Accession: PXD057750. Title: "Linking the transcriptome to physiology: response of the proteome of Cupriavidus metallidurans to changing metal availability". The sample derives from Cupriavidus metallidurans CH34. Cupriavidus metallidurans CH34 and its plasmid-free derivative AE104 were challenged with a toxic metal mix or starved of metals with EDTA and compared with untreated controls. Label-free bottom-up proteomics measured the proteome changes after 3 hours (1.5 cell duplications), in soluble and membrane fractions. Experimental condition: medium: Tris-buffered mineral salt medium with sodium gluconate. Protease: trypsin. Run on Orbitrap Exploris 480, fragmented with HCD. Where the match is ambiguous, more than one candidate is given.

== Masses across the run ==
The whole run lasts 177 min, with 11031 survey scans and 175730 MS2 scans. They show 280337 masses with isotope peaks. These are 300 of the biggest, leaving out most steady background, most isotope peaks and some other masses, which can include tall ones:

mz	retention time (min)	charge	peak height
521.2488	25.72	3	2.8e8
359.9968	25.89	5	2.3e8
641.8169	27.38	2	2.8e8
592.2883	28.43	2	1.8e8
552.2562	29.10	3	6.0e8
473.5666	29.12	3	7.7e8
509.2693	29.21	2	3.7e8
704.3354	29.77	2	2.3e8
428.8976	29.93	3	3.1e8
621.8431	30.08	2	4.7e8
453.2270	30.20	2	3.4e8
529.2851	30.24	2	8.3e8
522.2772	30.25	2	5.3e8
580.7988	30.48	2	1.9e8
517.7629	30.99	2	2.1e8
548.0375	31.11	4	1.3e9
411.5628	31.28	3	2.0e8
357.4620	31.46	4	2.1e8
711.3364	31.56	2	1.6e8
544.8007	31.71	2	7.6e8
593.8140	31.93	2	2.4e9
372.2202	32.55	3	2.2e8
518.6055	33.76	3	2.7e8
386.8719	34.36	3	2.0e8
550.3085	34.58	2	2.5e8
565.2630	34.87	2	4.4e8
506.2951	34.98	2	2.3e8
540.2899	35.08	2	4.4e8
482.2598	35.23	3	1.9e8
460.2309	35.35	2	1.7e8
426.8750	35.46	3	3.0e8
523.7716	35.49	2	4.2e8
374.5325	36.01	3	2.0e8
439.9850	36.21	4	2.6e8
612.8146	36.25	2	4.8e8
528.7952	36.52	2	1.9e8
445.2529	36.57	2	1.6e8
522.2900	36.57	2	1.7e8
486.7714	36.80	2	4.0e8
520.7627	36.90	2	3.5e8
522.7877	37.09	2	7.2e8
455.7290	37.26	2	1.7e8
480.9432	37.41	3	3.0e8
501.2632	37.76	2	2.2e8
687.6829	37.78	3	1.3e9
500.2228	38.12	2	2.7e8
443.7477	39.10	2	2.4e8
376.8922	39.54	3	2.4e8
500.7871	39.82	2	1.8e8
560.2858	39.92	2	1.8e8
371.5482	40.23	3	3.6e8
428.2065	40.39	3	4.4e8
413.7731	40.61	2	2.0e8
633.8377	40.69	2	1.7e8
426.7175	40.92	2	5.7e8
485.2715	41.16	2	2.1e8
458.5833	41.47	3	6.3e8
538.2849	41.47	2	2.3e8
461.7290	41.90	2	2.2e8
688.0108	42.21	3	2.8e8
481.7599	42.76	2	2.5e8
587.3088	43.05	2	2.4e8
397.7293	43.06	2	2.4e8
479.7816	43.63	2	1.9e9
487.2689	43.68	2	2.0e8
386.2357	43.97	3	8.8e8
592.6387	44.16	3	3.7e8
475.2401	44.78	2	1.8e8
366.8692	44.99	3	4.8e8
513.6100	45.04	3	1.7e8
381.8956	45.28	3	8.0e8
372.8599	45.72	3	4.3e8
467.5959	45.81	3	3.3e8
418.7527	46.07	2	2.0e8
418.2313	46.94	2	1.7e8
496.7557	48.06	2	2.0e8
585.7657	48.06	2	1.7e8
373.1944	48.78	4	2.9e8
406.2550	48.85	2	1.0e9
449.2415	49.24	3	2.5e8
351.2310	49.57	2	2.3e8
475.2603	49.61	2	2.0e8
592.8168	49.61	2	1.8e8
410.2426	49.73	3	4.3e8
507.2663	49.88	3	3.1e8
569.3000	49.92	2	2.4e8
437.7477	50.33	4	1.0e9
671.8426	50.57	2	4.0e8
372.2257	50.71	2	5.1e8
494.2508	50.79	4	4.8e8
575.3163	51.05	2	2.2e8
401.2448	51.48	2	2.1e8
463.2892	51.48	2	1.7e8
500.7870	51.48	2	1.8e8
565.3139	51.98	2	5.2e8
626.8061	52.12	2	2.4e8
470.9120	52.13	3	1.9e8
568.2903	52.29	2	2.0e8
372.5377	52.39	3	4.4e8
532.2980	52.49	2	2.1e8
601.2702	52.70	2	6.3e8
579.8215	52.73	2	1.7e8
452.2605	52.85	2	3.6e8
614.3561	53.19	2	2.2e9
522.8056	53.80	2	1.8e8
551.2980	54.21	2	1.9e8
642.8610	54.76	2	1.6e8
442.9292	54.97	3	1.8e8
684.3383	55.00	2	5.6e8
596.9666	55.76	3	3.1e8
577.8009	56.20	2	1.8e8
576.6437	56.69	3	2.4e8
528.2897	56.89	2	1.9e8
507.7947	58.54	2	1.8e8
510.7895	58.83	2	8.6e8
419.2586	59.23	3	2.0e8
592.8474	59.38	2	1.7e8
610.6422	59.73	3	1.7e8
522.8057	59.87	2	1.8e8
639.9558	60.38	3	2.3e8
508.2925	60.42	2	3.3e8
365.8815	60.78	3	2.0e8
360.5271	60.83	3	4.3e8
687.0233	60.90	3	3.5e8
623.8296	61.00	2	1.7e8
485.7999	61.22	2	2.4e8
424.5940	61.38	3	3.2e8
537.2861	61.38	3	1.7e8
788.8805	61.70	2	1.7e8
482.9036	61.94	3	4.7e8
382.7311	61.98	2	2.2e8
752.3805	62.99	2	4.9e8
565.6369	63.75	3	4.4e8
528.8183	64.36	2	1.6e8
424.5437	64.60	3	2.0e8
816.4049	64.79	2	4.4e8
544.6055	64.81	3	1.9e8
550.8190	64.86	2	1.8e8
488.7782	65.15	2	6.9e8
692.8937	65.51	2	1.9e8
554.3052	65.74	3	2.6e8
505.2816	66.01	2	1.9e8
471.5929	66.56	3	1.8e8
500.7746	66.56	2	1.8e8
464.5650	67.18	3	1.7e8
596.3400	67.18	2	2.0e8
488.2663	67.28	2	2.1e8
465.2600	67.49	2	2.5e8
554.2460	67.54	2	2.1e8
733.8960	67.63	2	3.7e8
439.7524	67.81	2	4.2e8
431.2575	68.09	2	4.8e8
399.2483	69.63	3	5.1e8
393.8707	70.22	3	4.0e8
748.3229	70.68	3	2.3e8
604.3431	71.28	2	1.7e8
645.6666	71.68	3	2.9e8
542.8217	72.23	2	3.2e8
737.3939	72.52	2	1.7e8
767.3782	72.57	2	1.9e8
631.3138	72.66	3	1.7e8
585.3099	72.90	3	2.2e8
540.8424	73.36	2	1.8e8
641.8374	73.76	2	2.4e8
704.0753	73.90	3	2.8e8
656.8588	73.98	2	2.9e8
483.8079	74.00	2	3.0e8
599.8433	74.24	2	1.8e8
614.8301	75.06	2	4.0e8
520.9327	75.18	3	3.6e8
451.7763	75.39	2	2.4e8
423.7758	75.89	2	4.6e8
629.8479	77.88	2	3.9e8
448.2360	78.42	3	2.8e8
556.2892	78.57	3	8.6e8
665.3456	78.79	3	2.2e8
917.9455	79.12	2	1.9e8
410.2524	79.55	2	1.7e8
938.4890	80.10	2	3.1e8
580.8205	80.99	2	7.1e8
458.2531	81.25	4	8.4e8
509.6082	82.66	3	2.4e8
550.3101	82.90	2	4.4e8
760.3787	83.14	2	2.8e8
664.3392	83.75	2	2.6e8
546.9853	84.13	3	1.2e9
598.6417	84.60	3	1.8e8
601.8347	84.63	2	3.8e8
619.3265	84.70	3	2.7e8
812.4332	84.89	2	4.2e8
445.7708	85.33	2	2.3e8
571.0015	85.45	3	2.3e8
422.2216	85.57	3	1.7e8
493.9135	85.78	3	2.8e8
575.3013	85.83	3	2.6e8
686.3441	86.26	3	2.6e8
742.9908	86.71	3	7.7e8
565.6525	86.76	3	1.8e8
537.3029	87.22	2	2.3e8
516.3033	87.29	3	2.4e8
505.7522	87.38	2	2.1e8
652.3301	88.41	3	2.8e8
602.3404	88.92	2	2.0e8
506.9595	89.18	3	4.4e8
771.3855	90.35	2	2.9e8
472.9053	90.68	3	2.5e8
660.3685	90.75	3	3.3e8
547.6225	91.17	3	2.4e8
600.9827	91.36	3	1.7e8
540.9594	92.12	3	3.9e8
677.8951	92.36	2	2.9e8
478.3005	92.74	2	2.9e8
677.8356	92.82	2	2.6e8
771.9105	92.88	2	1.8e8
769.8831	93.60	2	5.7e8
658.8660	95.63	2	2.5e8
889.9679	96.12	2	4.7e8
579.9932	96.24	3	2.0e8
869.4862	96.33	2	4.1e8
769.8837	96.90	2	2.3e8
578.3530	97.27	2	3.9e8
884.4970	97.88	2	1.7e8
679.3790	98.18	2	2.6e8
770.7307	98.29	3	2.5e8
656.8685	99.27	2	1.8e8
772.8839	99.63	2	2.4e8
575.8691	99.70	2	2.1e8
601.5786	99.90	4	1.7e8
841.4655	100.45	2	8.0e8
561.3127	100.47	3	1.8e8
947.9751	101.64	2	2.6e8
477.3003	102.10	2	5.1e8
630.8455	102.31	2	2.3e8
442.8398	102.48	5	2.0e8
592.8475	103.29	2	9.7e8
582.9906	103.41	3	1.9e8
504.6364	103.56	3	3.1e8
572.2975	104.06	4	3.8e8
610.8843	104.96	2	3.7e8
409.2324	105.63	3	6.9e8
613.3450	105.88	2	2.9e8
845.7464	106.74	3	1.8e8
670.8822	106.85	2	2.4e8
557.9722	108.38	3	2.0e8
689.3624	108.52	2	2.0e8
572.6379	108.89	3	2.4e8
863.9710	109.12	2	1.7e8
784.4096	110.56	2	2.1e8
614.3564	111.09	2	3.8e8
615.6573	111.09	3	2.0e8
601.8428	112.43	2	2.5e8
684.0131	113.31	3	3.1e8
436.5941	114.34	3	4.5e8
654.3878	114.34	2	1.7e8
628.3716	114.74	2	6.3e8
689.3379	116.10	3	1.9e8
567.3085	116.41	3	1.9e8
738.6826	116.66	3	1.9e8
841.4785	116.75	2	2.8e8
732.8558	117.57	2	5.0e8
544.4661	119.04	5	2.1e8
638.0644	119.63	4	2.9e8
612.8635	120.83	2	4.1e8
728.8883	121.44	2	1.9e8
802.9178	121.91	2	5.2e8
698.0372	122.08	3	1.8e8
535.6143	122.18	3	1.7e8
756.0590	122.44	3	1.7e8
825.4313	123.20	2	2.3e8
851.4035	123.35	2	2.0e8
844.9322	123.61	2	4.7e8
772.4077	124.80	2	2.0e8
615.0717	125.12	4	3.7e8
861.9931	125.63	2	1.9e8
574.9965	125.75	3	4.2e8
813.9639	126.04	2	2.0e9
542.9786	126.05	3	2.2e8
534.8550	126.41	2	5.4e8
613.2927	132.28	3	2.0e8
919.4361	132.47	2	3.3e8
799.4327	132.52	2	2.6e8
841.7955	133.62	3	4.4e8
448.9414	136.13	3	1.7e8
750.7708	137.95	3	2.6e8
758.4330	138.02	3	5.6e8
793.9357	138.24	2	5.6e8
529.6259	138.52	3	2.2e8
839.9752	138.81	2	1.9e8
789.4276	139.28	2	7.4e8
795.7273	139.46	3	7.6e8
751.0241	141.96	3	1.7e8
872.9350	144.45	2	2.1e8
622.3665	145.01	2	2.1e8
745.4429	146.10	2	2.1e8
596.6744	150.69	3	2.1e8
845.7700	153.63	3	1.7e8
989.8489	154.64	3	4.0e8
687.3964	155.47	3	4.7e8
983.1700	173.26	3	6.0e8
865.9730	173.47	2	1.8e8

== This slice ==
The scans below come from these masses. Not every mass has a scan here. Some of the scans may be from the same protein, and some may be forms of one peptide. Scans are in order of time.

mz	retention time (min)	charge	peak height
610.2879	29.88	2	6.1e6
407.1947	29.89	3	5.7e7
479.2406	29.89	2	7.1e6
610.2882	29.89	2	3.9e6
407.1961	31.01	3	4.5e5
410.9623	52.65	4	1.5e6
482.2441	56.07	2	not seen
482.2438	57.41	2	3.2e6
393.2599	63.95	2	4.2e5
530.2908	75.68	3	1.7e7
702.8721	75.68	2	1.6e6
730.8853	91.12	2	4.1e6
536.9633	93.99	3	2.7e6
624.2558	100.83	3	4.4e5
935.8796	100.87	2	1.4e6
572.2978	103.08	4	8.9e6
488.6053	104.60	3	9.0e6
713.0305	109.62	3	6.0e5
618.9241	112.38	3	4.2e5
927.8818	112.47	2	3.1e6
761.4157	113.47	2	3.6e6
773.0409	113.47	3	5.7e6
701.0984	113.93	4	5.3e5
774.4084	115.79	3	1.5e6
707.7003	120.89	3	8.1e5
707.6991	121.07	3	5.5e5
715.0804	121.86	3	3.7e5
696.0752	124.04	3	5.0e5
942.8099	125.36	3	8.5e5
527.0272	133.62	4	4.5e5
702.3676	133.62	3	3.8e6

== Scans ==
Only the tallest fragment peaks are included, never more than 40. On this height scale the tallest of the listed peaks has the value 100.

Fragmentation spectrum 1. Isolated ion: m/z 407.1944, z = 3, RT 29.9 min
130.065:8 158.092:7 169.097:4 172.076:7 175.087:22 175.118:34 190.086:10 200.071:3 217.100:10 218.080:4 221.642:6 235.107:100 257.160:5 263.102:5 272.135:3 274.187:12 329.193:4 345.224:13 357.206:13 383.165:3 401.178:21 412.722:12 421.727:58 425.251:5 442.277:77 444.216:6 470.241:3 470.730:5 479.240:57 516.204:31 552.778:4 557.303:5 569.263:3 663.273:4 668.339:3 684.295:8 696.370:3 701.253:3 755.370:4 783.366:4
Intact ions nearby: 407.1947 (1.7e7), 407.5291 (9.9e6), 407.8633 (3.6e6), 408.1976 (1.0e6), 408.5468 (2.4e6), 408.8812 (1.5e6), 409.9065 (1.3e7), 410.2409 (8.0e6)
Assigned peaks:
y1+ +R 175.118
y2+ +V 274.187
y3+ +A 345.224
y4+ +P 442.277
y4++ 221.642
y5+ +D 557.303
y6++ +R 357.206
y7++ +E 421.727
y8++ +D 479.240
y9++ +F 552.778
b2+ +DF 263.102
b5+ +DER 663.273
y1-NH3+ 158.092
y2-NH3+ 257.160
y4-NH3+ 425.251
y7-H2O++ 412.722
y8-NH3++ 470.730
a2+ 235.107
internal-PA 169.097
internal-RD 272.135
internal-DER-H2O 383.165
internal-DER 401.178
internal-DERD 516.204
Best match: DFDERDPAVR (prob. 0.99)
From: Phosphoenolpyruvate synthase (pps, Q1LNE0)

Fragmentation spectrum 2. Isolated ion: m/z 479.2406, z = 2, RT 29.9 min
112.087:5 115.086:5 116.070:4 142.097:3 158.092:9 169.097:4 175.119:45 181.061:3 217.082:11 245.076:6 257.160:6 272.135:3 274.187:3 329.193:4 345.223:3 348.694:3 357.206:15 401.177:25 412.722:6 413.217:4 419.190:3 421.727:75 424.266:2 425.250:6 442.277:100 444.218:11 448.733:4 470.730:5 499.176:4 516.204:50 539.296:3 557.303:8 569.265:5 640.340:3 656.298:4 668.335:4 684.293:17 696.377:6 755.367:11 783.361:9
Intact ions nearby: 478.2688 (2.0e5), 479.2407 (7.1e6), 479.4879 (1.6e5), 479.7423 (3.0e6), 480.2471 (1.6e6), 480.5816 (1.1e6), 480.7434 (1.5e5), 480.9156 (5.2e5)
Against scan 1, the neutral mass is about 262.09 Da lighter. The two peak together, so the shorter may have broken off the longer in the ion source. Shared peaks include scan 1's y1+, y2+, y3+, y4+, y5+, y6++ and y7++. Moved by the same mass: that scan's b5+ to 401.177 (b3+ here).
Assigned peaks:
y1+ +R 175.119
y2+ +V 274.187
y3+ +A 345.223
y4+ +P 442.277
y5+ +D 557.303
y6++ +R 357.206
y7++ +E 421.727
b2+ +DE 245.076
b3+ +R 401.177
b4+ +D 516.204
b6+ +PA 684.293
b7+ +V 783.361
y1-NH3+ 158.092
y2-NH3+ 257.160
y4-H2O+ 424.266
y4-NH3+ 425.250
y5-H2O+ 539.296
y6-NH3+ 696.377
y6-NH3++ 348.694
y7-H2O++ 412.722
y7-NH3++ 413.217
b4-NH3+ 499.176
a2+ 217.082
a6+ 656.298
a7+ 755.367
precursor-NH3++ 470.730
internal-PA 169.097
internal-RD 272.135
imm. R-NH3 112.087
Best match: DERDPAVR (prob. 0.99)
From: Phosphoenolpyruvate synthase (pps, Q1LNE0)

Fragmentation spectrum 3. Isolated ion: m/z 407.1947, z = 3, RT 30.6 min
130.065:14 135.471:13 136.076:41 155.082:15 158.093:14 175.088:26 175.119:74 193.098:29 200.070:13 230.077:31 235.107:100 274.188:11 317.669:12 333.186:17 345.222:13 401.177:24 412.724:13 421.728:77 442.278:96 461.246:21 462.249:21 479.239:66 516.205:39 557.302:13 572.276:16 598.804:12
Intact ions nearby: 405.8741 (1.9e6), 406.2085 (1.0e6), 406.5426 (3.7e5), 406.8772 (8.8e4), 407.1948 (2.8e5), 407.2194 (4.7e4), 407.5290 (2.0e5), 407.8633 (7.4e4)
The same precursor as scan 1. Recurring here: scan 1's y1+, y2+, y3+, y4+, y5+, y7++ and y8++.
Assigned peaks:
y1+ +R 175.119
y2+ +V 274.188
y3+ +A 345.222
y4+ +P 442.278
y5+ +D 557.302
y7++ +ER 421.728
y8++ +D 479.239
y1-NH3+ 158.093
y7-H2O++ 412.724
a2+ 235.107
internal-DER 401.177
internal-DERD 516.205
Best match: DFDERDPAVR (prob. 0.99)
From: Phosphoenolpyruvate synthase (pps, Q1LNE0)

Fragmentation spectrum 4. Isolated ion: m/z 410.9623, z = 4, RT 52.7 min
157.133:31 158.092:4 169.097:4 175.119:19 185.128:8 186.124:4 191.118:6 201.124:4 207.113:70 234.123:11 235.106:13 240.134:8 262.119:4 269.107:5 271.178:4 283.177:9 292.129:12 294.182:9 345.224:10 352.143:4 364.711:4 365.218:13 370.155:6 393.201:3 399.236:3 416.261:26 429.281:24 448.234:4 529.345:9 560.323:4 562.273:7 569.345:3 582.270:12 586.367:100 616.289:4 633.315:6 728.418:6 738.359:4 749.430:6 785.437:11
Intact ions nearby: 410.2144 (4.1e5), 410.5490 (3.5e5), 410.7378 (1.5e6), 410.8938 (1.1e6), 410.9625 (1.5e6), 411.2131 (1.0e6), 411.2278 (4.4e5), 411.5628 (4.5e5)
Assigned peaks: none
Best match: no reliable match
Seems to contain ions of: AYGLAGLR, 2+, precursor 410.74. Ions: y1+ 175.119, b2+ 235.106, b3+ 292.129, y3+ 345.224, y4+ 416.261, y5+ 529.345, y6+ 586.367, y7+ 749.430

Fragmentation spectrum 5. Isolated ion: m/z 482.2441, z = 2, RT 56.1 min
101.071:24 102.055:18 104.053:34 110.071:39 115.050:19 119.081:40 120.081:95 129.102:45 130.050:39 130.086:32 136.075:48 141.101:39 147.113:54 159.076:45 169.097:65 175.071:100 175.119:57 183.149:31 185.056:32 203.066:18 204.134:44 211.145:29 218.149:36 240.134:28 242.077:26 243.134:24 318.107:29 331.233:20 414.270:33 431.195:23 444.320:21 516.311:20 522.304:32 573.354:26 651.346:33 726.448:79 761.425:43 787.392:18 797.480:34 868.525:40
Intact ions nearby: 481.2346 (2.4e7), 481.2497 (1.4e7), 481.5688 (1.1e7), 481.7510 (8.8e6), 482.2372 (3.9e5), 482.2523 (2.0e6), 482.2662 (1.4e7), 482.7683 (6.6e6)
Assigned peaks:
y1+ +K 147.113
y2+ +A 218.149
y3+ +L 331.233
y4+ +L 444.320
y5+ +E 573.354
y7+ +GM 761.425
b2+ +DS 203.066
y1-H2O+ 129.102
y1-NH3+ 130.086
b2-H2O+ 185.056
b3-H2O+ 242.077
a2+ 175.071
internal-GMEL 431.195
imm. E 102.055
imm. M 104.053
Best match: DSGMELLAK (prob. 0.99)
From: Phosphoenolpyruvate synthase (pps, Q1LNE0)

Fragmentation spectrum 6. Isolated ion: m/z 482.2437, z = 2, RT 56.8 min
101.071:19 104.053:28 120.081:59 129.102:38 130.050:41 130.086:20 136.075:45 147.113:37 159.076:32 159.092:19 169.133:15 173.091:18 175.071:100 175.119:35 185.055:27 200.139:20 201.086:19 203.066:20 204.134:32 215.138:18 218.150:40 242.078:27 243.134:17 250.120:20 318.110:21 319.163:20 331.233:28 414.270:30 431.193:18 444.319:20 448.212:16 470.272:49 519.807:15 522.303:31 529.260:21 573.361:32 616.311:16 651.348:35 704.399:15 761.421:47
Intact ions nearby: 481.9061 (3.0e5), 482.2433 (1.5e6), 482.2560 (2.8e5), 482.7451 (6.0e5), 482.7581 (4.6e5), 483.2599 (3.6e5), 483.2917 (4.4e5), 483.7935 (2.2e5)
The same precursor as scan 5. Shared peaks include that scan's b2+, y1+, y2+, y3+, y4+, y5+ and y7+.
Assigned peaks:
y1+ +K 147.113
y2+ +A 218.150
y3+ +L 331.233
y4+ +L 444.319
y5+ +E 573.361
y6+ +M 704.399
y7+ +G 761.421
b2+ +DS 203.066
y1-H2O+ 129.102
y1-NH3+ 130.086
y2-H2O+ 200.139
b2-H2O+ 185.055
b3-H2O+ 242.078
a2+ 175.071
internal-GME 318.110
internal-GMEL 431.193
imm. M 104.053
Best match: DSGMELLAK (prob. 0.99)
From: Phosphoenolpyruvate synthase (pps, Q1LNE0)

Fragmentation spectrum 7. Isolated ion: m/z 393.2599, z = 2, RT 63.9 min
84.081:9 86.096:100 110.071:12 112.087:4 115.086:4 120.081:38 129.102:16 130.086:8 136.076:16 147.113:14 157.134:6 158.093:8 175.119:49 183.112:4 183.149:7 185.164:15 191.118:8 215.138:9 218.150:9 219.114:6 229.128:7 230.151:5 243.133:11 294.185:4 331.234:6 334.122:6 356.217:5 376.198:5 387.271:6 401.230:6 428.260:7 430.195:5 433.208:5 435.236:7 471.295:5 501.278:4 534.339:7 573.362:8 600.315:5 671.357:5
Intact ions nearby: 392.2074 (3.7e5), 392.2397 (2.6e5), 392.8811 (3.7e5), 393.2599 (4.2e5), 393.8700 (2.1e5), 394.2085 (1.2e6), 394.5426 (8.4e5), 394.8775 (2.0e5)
Assigned peaks:
y1+ +K 147.113
y2+ +A 218.150
y3+ +L 331.234
y5+ +EL 573.362
y1-H2O+ 129.102
y1-NH3+ 130.086
a2+ 185.164
internal-IEL 356.217
imm. K-NH3 84.081
imm. L/I 86.096
Best match: VIELLAK (prob. 0.95)
From: Phosphoenolpyruvate synthase (pps, Q1LNE0)

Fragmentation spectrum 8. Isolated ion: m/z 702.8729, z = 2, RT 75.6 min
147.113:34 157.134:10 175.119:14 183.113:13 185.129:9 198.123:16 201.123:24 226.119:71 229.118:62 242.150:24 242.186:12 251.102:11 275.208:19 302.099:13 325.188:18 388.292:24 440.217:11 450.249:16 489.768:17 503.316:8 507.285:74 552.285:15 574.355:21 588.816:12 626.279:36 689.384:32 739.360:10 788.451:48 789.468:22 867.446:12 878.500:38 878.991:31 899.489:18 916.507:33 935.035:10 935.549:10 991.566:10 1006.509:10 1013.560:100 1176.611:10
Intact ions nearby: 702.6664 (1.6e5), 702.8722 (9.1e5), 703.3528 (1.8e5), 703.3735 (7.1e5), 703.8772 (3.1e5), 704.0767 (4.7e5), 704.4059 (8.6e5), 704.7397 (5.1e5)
Assigned peaks:
y1+ +K 147.113
y2+ +K 275.208
y3+ +L 388.292
y4+ +D 503.316
y5+ +A 574.355
y6+ +D 689.384
y7+ +V 788.451
y8+ +Q 916.507
y9+ +P 1013.560
y9++ 507.285
y10+ +Y 1176.611
y10++ 588.816
b2+ +LD 229.118
y8-NH3+ 899.489
y8-NH3++ 450.249
a2+ 201.123
internal-PQ-CO 198.123
internal-PQ 226.119
internal-LK 242.186
internal-DAD 302.099
internal-PQV 325.188
internal-PQVD 440.217
internal-PQVDAD 626.279
Best match: LDYPQVDADLKK (prob. 0.99)
From: Phosphoenolpyruvate synthase (pps, Q1LNE0)

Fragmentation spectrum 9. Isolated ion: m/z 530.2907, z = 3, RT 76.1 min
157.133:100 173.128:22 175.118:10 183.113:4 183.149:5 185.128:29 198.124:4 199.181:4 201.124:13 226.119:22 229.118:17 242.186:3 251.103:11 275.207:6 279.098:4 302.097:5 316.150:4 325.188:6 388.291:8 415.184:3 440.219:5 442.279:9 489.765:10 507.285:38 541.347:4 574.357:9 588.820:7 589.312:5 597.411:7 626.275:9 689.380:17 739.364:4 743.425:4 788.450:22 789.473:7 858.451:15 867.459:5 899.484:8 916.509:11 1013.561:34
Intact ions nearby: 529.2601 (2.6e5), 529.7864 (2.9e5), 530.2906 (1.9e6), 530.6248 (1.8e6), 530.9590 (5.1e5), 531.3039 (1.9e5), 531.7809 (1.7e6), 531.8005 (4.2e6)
Relative to scan 8, this peptide measures about 184.12 Da heavier. The two peak together, so the shorter may have broken off the longer in the ion source. Recurring here: that scan's y3+, y5+, y6+, y7+, y8+, y9+, y9++ and y10++.
Assigned peaks:
y2+ +KK 275.207
y3+ +L 388.291
y5+ +AD 574.357
y6+ +D 689.380
y7+ +V 788.450
y8+ +Q 916.509
y9+ +P 1013.561
y9++ 507.285
y10++ +Y 588.820
b2+ +AI 185.128
y8-NH3+ 899.484
a2+ 157.133
internal-PQ-CO 198.124
internal-LD-CO 201.124
internal-PQ 226.119
internal-LD 229.118
internal-LK 242.186
internal-DY-CO 251.103
internal-DY 279.098
internal-DAD 302.097
internal-PQV 325.188
internal-DADL 415.184
internal-PQVDAD 626.275
Best match: AILDYPQVDADLKK (prob. 0.99)
From: Phosphoenolpyruvate synthase (pps, Q1LNE0)

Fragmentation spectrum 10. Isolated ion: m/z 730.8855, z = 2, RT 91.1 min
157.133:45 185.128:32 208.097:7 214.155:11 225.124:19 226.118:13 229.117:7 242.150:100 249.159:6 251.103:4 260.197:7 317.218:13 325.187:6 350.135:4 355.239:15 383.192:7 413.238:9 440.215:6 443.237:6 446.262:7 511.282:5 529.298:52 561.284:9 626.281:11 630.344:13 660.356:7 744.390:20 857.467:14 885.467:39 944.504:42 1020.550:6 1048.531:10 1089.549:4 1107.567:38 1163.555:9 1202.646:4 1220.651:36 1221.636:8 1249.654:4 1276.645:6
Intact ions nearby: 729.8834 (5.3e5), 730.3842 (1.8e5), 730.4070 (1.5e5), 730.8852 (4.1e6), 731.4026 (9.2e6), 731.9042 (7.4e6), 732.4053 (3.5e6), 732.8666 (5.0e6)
Compared with scan 9, this peptide measures about 128.09 Da lighter. The peaks in common include that scan's b2+. Shifted by that mass: scan 9's y3+ to 260.197 (y2+ here), y5+ to 446.262 (y4+ here), y6+ to 561.284 (y5+ here), y7+ to 660.356 (y6+ here), y9+ to 885.467 (y8+ here).
Assigned peaks:
y2+ +LK 260.197
y4+ +AD 446.262
y5+ +D 561.284
y6+ +V 660.356
y8+ +PQ 885.467
y8++ 443.237
y9+ +Y 1048.531
y10+ +D 1163.555
y11+ +L 1276.645
b2+ +AI 185.128
b4+ +LD 413.238
a2+ 157.133
internal-PQV 325.187
internal-PQVD 440.215
internal-PQVDAD 626.281
Best match: AILDYPQVDADLK (prob. 0.99)
From: Phosphoenolpyruvate synthase (pps, Q1LNE0)

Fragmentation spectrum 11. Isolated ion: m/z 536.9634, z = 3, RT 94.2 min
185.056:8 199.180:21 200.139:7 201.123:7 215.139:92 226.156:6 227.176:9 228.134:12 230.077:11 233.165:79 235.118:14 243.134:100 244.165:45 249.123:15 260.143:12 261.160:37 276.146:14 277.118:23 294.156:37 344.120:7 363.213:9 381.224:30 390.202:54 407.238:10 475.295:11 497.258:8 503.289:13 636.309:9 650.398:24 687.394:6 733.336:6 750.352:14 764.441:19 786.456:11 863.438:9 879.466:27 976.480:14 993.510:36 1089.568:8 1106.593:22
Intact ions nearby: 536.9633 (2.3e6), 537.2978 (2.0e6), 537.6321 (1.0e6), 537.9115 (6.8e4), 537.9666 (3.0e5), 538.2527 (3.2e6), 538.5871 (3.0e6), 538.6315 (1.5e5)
Assigned peaks:
y2+ +PK 244.165
y3+ +H 381.224
y6+ +IGV 650.398
y7+ +N 764.441
y8+ +N[+0.9840] 879.466
y9+ +N 993.510
y9++ 497.258
y10+ +I 1106.593
b2+ +LE 243.134
b3+ +F 390.202
b4+ +I 503.289
y2-H2O+ 226.156
y3-H2O+ 363.213
y9-NH3+ 976.480
y10-NH3+ 1089.568
a2+ 215.139
internal-II-CO 199.180
internal-IN-CO 200.139
internal-II 227.176
internal-IN 228.134
internal-NN[+0.9840] 230.077
internal-FI-CO 233.165
internal-HP 235.118
internal-EF-CO 249.123
internal-FI 261.160
internal-EF 277.118
internal-GVH 294.156
internal-NN[+0.9840]N 344.120
internal-IGVH 407.238
Best match: LEFIINN[+0.9840]NIGVHPK (prob. 0.95)
From: Phosphoenolpyruvate synthase (pps, Q1LNE0)

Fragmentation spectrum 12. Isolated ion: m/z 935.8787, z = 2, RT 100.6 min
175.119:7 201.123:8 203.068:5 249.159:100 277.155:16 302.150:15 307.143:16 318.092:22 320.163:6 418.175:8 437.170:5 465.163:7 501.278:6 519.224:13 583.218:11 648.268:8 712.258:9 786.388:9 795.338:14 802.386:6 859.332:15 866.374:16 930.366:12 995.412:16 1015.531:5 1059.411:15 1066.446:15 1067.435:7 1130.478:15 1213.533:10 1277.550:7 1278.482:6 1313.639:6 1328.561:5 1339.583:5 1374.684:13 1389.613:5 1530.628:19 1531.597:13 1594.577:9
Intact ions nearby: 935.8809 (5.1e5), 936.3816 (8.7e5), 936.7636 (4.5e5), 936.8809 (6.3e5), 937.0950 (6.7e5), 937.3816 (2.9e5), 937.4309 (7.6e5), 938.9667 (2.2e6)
Assigned peaks:
y2+ +C[+57.0215]K 307.143
y4+ +M[+15.9949]E 583.218
y5+ +E 712.258
y6+ +F 859.332
y7+ +A 930.366
y8+ +E 1059.411
y13+ 1594.577
b2+ +YI 277.155
y3-H2O+ 418.175
y4-CH4SO+ 519.224
y5-CH4SO+ 648.268
y6-CH4SO+ 795.338
y7-CH4SO+ 866.374
y8-CH4SO+ 995.412
y9-CH4SO+ 1066.446
a2+ 249.159
internal-IS 201.123
internal-SD 203.068
internal-SDD 318.092
internal-SDDF 465.163
Best match: YISDDFAEAFEM[+15.9949]EC[+57.0215]K (prob. 0.99)
From: Phosphoenolpyruvate synthase (pps, Q1LNE0)

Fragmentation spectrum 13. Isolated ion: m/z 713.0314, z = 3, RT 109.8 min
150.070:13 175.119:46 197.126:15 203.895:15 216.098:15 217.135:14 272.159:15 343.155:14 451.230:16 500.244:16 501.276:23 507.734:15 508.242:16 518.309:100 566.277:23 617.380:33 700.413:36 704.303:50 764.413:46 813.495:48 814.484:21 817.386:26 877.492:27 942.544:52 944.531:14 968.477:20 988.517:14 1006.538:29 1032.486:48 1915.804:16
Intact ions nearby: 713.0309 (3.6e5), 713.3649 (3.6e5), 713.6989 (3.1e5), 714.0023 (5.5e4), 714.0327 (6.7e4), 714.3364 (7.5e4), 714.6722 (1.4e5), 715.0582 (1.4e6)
Assigned peaks:
y1+ +R 175.119
y4+ +PFV 518.309
y5+ +V 617.380
y6+ +M[+15.9949] 764.413
y7+ +I 877.492
y8+ +E 1006.538
b4+ 500.244
b6+ +M[+15.9949]G 704.303
b7+ +L 817.386
b9+ +TN 1032.486
b10++ +V 566.277
y4-NH3+ 501.276
y6-CH4SO+ 700.413
y7-CH4SO+ 813.495
y8-CH4SO+ 942.544
y8-H2O+ 988.517
b9-CH4SO+ 968.477
b9-H2O++ 507.734
internal-TN 216.098
internal-GLT 272.159
Best match: VRDEM[+15.9949]GLTNVEIM[+15.9949]VPFVR (prob. 0.99)
From: Phosphoenolpyruvate synthase (pps, Q1LNE0)

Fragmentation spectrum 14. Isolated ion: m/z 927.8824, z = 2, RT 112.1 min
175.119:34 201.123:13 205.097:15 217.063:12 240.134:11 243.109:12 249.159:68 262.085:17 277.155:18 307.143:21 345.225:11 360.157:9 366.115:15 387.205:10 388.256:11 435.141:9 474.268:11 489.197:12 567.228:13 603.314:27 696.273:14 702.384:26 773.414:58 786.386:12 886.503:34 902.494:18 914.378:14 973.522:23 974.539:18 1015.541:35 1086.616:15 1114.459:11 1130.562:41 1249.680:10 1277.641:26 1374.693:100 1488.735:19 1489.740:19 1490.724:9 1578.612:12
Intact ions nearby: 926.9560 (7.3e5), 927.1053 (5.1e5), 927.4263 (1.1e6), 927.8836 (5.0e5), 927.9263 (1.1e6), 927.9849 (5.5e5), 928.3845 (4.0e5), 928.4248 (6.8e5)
Relative to scan 12, this peptide measures about 15.99 Da lighter. The peaks in common include that scan's b2+ and y2+. Shifted by that mass: that scan's y4+ to 567.228, y5+ to 696.273, y7+ to 914.378, y13+ to 1578.612.
Assigned peaks:
y2+ +C[+57.0215]K 307.143
y4+ +ME 567.228
y5+ +E 696.273
y7+ +AF 914.378
y9+ +AE 1114.459
y13+ 1578.612
b2+ +YI 277.155
a2+ 249.159
Best match: YISDDFAEAFEMEC[+57.0215]K (prob. 0.90)
From: Phosphoenolpyruvate synthase (pps, Q1LNE0)
Probably mixed in: M[+15.9949]SMNPFDEIAVEEAVR, 2+, precursor 927.43. Ions: y1+ 175.119, y3+ 345.225, b3+ 366.115, y4+ 474.268, y5+ 603.314, y6+ 702.384, y7+ 773.414, y8+ 886.503, y9+ 1015.541, y11+ 1277.641, y12+ 1374.693, y13+ 1488.735

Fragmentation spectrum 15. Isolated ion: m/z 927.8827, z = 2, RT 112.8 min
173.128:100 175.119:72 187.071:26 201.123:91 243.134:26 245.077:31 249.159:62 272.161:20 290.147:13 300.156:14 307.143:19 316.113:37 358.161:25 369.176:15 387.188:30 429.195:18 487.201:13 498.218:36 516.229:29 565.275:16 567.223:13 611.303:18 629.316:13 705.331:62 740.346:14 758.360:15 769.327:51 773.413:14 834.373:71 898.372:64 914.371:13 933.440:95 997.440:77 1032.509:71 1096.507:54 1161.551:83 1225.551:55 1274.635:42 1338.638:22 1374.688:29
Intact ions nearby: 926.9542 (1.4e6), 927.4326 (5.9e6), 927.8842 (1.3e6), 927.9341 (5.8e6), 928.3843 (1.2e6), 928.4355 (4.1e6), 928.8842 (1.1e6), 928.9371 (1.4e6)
Same precursor as scan 14. The peaks in common include scan 14's y2+, y4+ and y7+.
Assigned peaks:
y2+ +C[+57.0215]K 307.143
y4+ +ME 567.223
y7+ +AFE 914.371
a2+ 249.159
Best match: YISDDFAEAFEMEC[+57.0215]K (prob. 0.60)
From: Phosphoenolpyruvate synthase (pps, Q1LNE0), if the peptide is right
Probably mixed in: SLADELEVVEGM[+15.9949]QFDR, 2+, precursor 927.43. Ions: y1+ 175.119, b2+ 201.123, b3+ 272.161, y2+ 290.147, b4+ 387.188, b5+ 516.229, y4+ 565.275, b6+ 629.316, b7+ 758.360, y6+ 769.327, y7+ 898.372, y8+ 997.440, y9+ 1096.507, y10+ 1225.551, y11+ 1338.638

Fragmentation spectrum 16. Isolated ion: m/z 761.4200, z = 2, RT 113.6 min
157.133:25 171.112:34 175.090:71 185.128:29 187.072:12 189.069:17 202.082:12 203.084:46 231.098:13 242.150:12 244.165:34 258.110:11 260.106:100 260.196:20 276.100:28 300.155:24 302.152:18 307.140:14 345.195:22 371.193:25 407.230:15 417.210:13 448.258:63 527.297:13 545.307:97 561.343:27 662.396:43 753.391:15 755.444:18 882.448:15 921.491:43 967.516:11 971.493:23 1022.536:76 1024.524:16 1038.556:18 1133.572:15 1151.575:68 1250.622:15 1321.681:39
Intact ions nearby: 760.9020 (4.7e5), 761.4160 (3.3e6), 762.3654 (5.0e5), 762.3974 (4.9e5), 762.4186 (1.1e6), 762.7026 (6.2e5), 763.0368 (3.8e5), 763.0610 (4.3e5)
Assigned peaks:
y2+ +PK 244.165
y3+ +Y 407.230
y7+ 753.391
y9+ +TI 967.516
y10+ +A 1038.556
b2+ +LA 185.128
b4+ +EG 371.193
a2+ 157.133
Best match: LAEGIATIGAAFYPK (prob. 0.90)
From: Phosphoenolpyruvate synthase (pps, Q1LNE0)

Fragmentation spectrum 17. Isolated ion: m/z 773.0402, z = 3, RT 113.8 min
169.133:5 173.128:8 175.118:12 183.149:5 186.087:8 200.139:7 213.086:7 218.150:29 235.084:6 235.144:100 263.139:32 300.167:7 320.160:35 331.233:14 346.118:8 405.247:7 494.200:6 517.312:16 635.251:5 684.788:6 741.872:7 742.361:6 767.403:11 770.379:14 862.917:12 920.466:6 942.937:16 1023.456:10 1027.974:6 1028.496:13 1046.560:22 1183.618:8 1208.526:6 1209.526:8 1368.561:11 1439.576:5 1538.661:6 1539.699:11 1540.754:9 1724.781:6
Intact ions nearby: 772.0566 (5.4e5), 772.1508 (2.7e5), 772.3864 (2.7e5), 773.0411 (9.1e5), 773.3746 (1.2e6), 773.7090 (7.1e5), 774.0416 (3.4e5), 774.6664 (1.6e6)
Assigned peaks:
y2+ +AK 218.150
y3+ +L 331.233
y4+ +W 517.312
y9+ 1046.560
y10+ +H 1183.618
y13++ +PSD 741.872
y14++ +G 770.379
y16++ +GQ 862.917
y17++ +C[+57.0215] 942.937
y19++ +GI 1027.974
b2+ +YV 263.139
b3+ +G 320.160
y2-H2O+ 200.139
a2+ 235.144
internal-GQ 186.087
internal-PD 213.086
internal-C[+57.0215]GQ 346.118
Best match: YVGIC[+57.0215]GQGPSDHPDFAVWLAK (prob. 0.99)
From: Phosphoenolpyruvate synthase (pps, Q1LNE0)

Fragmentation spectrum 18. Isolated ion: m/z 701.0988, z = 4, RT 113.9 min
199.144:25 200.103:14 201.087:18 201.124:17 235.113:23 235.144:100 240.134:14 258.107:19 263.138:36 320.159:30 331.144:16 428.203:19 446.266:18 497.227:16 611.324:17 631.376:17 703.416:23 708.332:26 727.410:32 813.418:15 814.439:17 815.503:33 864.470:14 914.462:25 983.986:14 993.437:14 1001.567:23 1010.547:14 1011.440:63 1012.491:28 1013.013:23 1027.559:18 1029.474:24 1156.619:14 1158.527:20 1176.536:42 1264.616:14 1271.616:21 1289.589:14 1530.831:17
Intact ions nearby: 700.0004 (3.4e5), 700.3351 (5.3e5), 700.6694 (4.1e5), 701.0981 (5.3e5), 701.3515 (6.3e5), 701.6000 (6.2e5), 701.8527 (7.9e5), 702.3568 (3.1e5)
Assigned peaks:
y4+ 446.266
y5+ +K[+57.0215] 631.376
y7+ +LA 815.503
y8+ +W 1001.567
y13+ 1530.831
y17++ 983.986
b2+ +YV 263.138
b3+ +G 320.159
b23++ 1271.616
y21-NH3++ 1176.536
a2+ 235.144
internal-GIC[+57.0215] 331.144
Best match: YVGIC[+57.0215]GQGPSDHPDFAVWLAK[+57.0215]EGIK (prob. 0.40)
From: Phosphoenolpyruvate synthase (pps, Q1LNE0), if the peptide is right

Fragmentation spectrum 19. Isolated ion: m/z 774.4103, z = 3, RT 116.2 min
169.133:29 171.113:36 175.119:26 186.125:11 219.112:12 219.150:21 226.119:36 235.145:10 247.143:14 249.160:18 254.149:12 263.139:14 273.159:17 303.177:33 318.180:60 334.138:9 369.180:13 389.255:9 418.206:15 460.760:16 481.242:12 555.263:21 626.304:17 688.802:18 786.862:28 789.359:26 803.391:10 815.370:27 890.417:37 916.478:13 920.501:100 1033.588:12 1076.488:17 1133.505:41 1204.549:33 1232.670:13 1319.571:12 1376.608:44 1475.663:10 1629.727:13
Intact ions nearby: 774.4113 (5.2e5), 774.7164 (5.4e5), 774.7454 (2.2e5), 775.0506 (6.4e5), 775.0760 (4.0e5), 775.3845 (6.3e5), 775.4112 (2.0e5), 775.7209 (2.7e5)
Assigned peaks:
y1+ +R 175.119
y9+ 920.501
y9++ 460.760
y10+ +I 1033.588
y12+ +AQ 1232.670
Best match: VGNPQLAFDFAQIPNHGVGLAR (prob. 0.60)
From: Phosphoenolpyruvate synthase (pps, Q1LNE0), if the peptide is right

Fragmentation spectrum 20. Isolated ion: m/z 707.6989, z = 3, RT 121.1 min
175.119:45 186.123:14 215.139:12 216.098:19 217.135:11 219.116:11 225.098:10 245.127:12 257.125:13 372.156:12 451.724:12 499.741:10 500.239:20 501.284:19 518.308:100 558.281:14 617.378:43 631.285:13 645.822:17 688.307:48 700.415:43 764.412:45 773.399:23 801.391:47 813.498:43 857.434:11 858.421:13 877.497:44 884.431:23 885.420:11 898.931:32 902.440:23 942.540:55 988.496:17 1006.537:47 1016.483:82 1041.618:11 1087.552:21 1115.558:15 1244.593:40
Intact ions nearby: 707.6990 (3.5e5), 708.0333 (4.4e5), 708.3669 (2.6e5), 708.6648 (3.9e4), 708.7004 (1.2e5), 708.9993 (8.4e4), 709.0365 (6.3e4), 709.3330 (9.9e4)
Relative to scan 13, this peptide measures about 16.00 Da lighter. Recurring here: that scan's y1+, y4+, y5+, y6+, y7+ and y8+. Shifted by that mass, divided by the ion's charge: that scan's b6+ to 688.307, b7+ to 801.391, b9+ to 1016.483, b10++ to 558.281.
Assigned peaks:
y1+ +R 175.119
y4+ +PFV 518.308
y5+ +V 617.378
y6+ +M[+15.9949] 764.412
y7+ +I 877.497
y8+ +E 1006.537
b5+ 631.285
b6+ +G 688.307
b7+ +L 801.391
b8+ +T 902.440
b8++ 451.724
b9+ +N 1016.483
b10+ +V 1115.558
b10++ 558.281
b11+ +E 1244.593
y4-NH3+ 501.284
y6-CH4SO+ 700.415
y7-CH4SO+ 813.498
y8-CH4SO+ 942.540
b8-H2O+ 884.431
b8-NH3+ 885.420
b9-H2O++ 499.741
a7+ 773.399
a10+ 1087.552
internal-LT 215.139
internal-TN 216.098
internal-PF-CO 217.135
internal-PF 245.127
Best match: VRDEMGLTNVEIM[+15.9949]VPFVR (prob. 0.99)
From: Phosphoenolpyruvate synthase (pps, Q1LNE0)

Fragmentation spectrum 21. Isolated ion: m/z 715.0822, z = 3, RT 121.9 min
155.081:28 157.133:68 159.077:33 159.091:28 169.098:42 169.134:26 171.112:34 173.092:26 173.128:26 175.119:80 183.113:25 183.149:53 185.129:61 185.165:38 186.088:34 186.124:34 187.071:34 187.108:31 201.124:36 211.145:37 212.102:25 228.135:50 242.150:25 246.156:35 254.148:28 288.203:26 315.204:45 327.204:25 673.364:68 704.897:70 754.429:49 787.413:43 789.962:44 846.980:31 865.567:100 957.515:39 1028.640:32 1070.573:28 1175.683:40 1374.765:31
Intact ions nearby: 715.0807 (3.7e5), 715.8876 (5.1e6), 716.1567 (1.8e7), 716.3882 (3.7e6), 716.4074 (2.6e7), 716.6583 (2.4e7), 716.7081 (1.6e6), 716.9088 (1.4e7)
Assigned peaks:
y1+ +R 175.119
y7+ 865.567
y8+ +Y 1028.640
y9+ +F 1175.683
y12+ +GAA 1374.765
b2+ +LA 185.129
a2+ 157.133
internal-GIA 242.150
Best match: LAEGIATIGAAFYPK[+57.0215]PVIVR (prob. 0.35)
From: Phosphoenolpyruvate synthase (pps, Q1LNE0), if the peptide is right

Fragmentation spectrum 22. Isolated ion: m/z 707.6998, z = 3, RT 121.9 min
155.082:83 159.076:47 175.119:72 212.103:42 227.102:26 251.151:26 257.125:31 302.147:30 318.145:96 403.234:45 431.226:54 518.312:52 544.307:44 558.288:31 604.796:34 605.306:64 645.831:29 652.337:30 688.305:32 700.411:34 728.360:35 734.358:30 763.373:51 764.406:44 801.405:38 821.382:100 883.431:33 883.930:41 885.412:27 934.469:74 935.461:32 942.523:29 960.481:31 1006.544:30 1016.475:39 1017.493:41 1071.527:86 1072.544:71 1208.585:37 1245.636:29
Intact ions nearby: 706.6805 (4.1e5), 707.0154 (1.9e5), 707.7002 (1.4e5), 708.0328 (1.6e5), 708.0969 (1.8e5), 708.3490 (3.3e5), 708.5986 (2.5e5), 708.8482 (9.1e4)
Same precursor as scan 20. Recurring here: that scan's b6+, b7+, b9+, b10++, y1+, y4+, y6+ and y8+.
Assigned peaks:
y1+ +R 175.119
y4+ +PFV 518.312
y6+ +M[+15.9949]V 764.406
y8+ +EI 1006.544
b6+ 688.305
b7+ +L 801.405
b9+ +TN 1016.475
b10++ +V 558.288
y9-H2O++ 544.307
y11-NH3++ 652.337
b8-NH3+ 885.412
Best match: VRDEMGLTNVEIM[+15.9949]VPFVR (prob. 0.90)
From: Phosphoenolpyruvate synthase (pps, Q1LNE0)

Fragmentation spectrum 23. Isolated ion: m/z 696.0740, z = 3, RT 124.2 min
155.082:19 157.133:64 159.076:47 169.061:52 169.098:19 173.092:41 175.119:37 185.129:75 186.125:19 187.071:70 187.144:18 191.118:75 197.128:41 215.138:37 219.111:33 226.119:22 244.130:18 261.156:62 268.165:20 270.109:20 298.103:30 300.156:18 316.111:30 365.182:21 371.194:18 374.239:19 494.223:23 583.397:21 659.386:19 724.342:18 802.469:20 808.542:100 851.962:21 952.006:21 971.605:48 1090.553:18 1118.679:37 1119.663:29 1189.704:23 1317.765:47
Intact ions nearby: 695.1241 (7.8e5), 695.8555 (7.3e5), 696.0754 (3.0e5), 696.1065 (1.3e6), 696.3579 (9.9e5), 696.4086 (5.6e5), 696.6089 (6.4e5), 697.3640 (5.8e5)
Compared with scan 16, this peptide measures about 564.37 Da heavier. The peaks in common include that scan's b2+ and b4+. Moved by the same mass: scan 16's y2+ to 808.542 (y7+ here), y3+ to 971.605 (y8+ here), y7+ to 1317.765 (y12+ here).
Assigned peaks:
y1+ +R 175.119
y5+ 583.397
y7+ +PK 808.542
y8+ +Y 971.605
y9+ +F 1118.679
y10+ +A 1189.704
y12+ +GA 1317.765
y12++ 659.386
b2+ +LA 185.129
b4+ +EG 371.194
a2+ 157.133
internal-EGI 300.156
Best match: LAEGIATIGAAFYPKPVIVR (prob. 0.90)
From: Phosphoenolpyruvate synthase (pps, Q1LNE0)

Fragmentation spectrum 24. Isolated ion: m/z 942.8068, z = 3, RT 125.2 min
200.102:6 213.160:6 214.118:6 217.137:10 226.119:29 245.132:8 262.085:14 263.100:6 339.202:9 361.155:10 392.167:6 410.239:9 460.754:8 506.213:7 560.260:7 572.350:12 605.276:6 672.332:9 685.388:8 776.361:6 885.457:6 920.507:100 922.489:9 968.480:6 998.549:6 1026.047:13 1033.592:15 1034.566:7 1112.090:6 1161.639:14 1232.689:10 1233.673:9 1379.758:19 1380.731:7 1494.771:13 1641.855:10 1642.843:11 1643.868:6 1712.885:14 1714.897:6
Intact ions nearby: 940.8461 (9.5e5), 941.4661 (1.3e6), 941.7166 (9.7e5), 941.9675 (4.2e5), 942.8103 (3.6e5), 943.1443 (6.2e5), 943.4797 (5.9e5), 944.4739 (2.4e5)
Assigned peaks:
y6+ 572.350
y9+ +PNH 920.507
y9++ 460.754
y10+ +I 1033.592
y11+ +Q 1161.639
y12+ +A 1232.689
y13+ +F 1379.758
y14+ +D 1494.771
y15+ +F 1641.855
y16+ +A 1712.885
y19++ +PQL 1026.047
b2+ +IM 245.132
b3+ +M[+15.9949] 392.167
b4+ +N 506.213
b5+ +V 605.276
a2+ 217.137
internal-AQ 200.102
internal-NV 214.118
internal-PQ 226.119
internal-M[+15.9949]N 262.085
internal-PQL 339.202
internal-M[+15.9949]NV 361.155
internal-PQLA 410.239
internal-PQLAFD 672.332
Best match: IMM[+15.9949]NVGNPQLAFDFAQIPNHGVGLAR (prob. 0.95)
From: Phosphoenolpyruvate synthase (pps, Q1LNE0)

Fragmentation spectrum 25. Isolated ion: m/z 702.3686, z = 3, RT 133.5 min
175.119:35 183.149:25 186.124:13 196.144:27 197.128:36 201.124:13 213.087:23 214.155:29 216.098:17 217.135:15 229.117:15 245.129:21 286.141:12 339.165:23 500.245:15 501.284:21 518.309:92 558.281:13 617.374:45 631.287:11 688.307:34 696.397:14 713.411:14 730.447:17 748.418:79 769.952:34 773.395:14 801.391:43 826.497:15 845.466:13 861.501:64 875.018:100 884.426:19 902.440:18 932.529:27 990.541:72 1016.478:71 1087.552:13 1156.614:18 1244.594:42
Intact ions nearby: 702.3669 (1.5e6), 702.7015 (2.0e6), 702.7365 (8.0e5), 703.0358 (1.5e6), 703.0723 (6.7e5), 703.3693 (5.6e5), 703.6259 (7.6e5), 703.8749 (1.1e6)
Relative to scan 20, the neutral mass is about 15.99 Da lighter. Shared peaks include scan 20's b7+, b8+, b9+, b10++, b11+, y1+, y4+ and y5+. Moved by the same mass: scan 20's y6+ to 748.418, y7+ to 861.501, y8+ to 990.541.
Assigned peaks:
y1+ +R 175.119
y4+ +PFV 518.309
y5+ +V 617.374
y6+ +M 748.418
y7+ +I 861.501
y8+ +E 990.541
b4+ 500.245
b5+ +M 631.287
b6+ +G 688.307
b7+ +L 801.391
b8+ +T 902.440
b9+ +N 1016.478
b10++ +V 558.281
b11+ +E 1244.594
y4-NH3+ 501.284
b8-H2O+ 884.426
a7+ 773.395
internal-VP 197.128
internal-VE-CO 201.124
internal-TN 216.098
internal-PF-CO 217.135
internal-VE 229.117
internal-PF 245.129
Best match: VRDEMGLTNVEIMVPFVR (prob. 0.99)
From: Phosphoenolpyruvate synthase (pps, Q1LNE0)

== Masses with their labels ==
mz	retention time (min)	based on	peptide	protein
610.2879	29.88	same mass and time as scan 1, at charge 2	DFDERDPAVR	pps
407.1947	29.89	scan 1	DFDERDPAVR	pps
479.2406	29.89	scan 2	DERDPAVR	pps
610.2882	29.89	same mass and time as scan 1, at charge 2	DFDERDPAVR	pps
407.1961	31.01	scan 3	DFDERDPAVR	pps
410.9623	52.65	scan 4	no label	-
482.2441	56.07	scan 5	DSGMELLAK	pps
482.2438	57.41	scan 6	DSGMELLAK	pps
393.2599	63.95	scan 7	VIELLAK	pps
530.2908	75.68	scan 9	AILDYPQVDADLKK	pps
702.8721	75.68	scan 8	LDYPQVDADLKK	pps
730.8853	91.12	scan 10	AILDYPQVDADLK	pps
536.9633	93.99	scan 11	LEFIINN[+0.9840]NIGVHPK	pps
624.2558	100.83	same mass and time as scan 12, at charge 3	YISDDFAEAFEM[+15.9949]EC[+57.0215]K	pps
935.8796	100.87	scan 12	YISDDFAEAFEM[+15.9949]EC[+57.0215]K	pps
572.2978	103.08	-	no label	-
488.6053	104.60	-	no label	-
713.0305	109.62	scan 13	VRDEM[+15.9949]GLTNVEIM[+15.9949]VPFVR	pps
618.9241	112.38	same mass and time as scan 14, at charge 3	YISDDFAEAFEMEC[+57.0215]K	pps
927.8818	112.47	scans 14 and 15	YISDDFAEAFEMEC[+57.0215]K	pps
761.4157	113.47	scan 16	LAEGIATIGAAFYPK	pps
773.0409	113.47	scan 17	YVGIC[+57.0215]GQGPSDHPDFAVWLAK	pps
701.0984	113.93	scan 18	YVGIC[+57.0215]GQGPSDHPDFAVWLAK[+57.0215]EGIK (only a guess)	pps, if the peptide is right
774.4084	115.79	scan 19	VGNPQLAFDFAQIPNHGVGLAR (uncertain)	pps, if the peptide is right
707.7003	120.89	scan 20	VRDEMGLTNVEIM[+15.9949]VPFVR	pps
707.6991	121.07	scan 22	VRDEMGLTNVEIM[+15.9949]VPFVR	pps
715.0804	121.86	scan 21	LAEGIATIGAAFYPK[+57.0215]PVIVR (only a guess)	pps, if the peptide is right
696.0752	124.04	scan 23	LAEGIATIGAAFYPKPVIVR	pps
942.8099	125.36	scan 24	IMM[+15.9949]NVGNPQLAFDFAQIPNHGVGLAR	pps
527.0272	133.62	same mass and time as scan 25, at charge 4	VRDEMGLTNVEIMVPFVR	pps
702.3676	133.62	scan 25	VRDEMGLTNVEIMVPFVR	pps

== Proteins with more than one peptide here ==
- Scans 1, 2, 3, 5, 6, 7, 8, 9, 10, 11, 12, 13, 14, 16, 17, 20, 22, 23, 24 and 25: 14 peptides of Phosphoenolpyruvate synthase (pps, Q1LNE0). These scans cover residues 489-542, 562-581, 616-630, 635-652, 660-666, 718-736 and 752-772 of its 794 residues. Scans 15, 18, 19 and 21 may belong here too.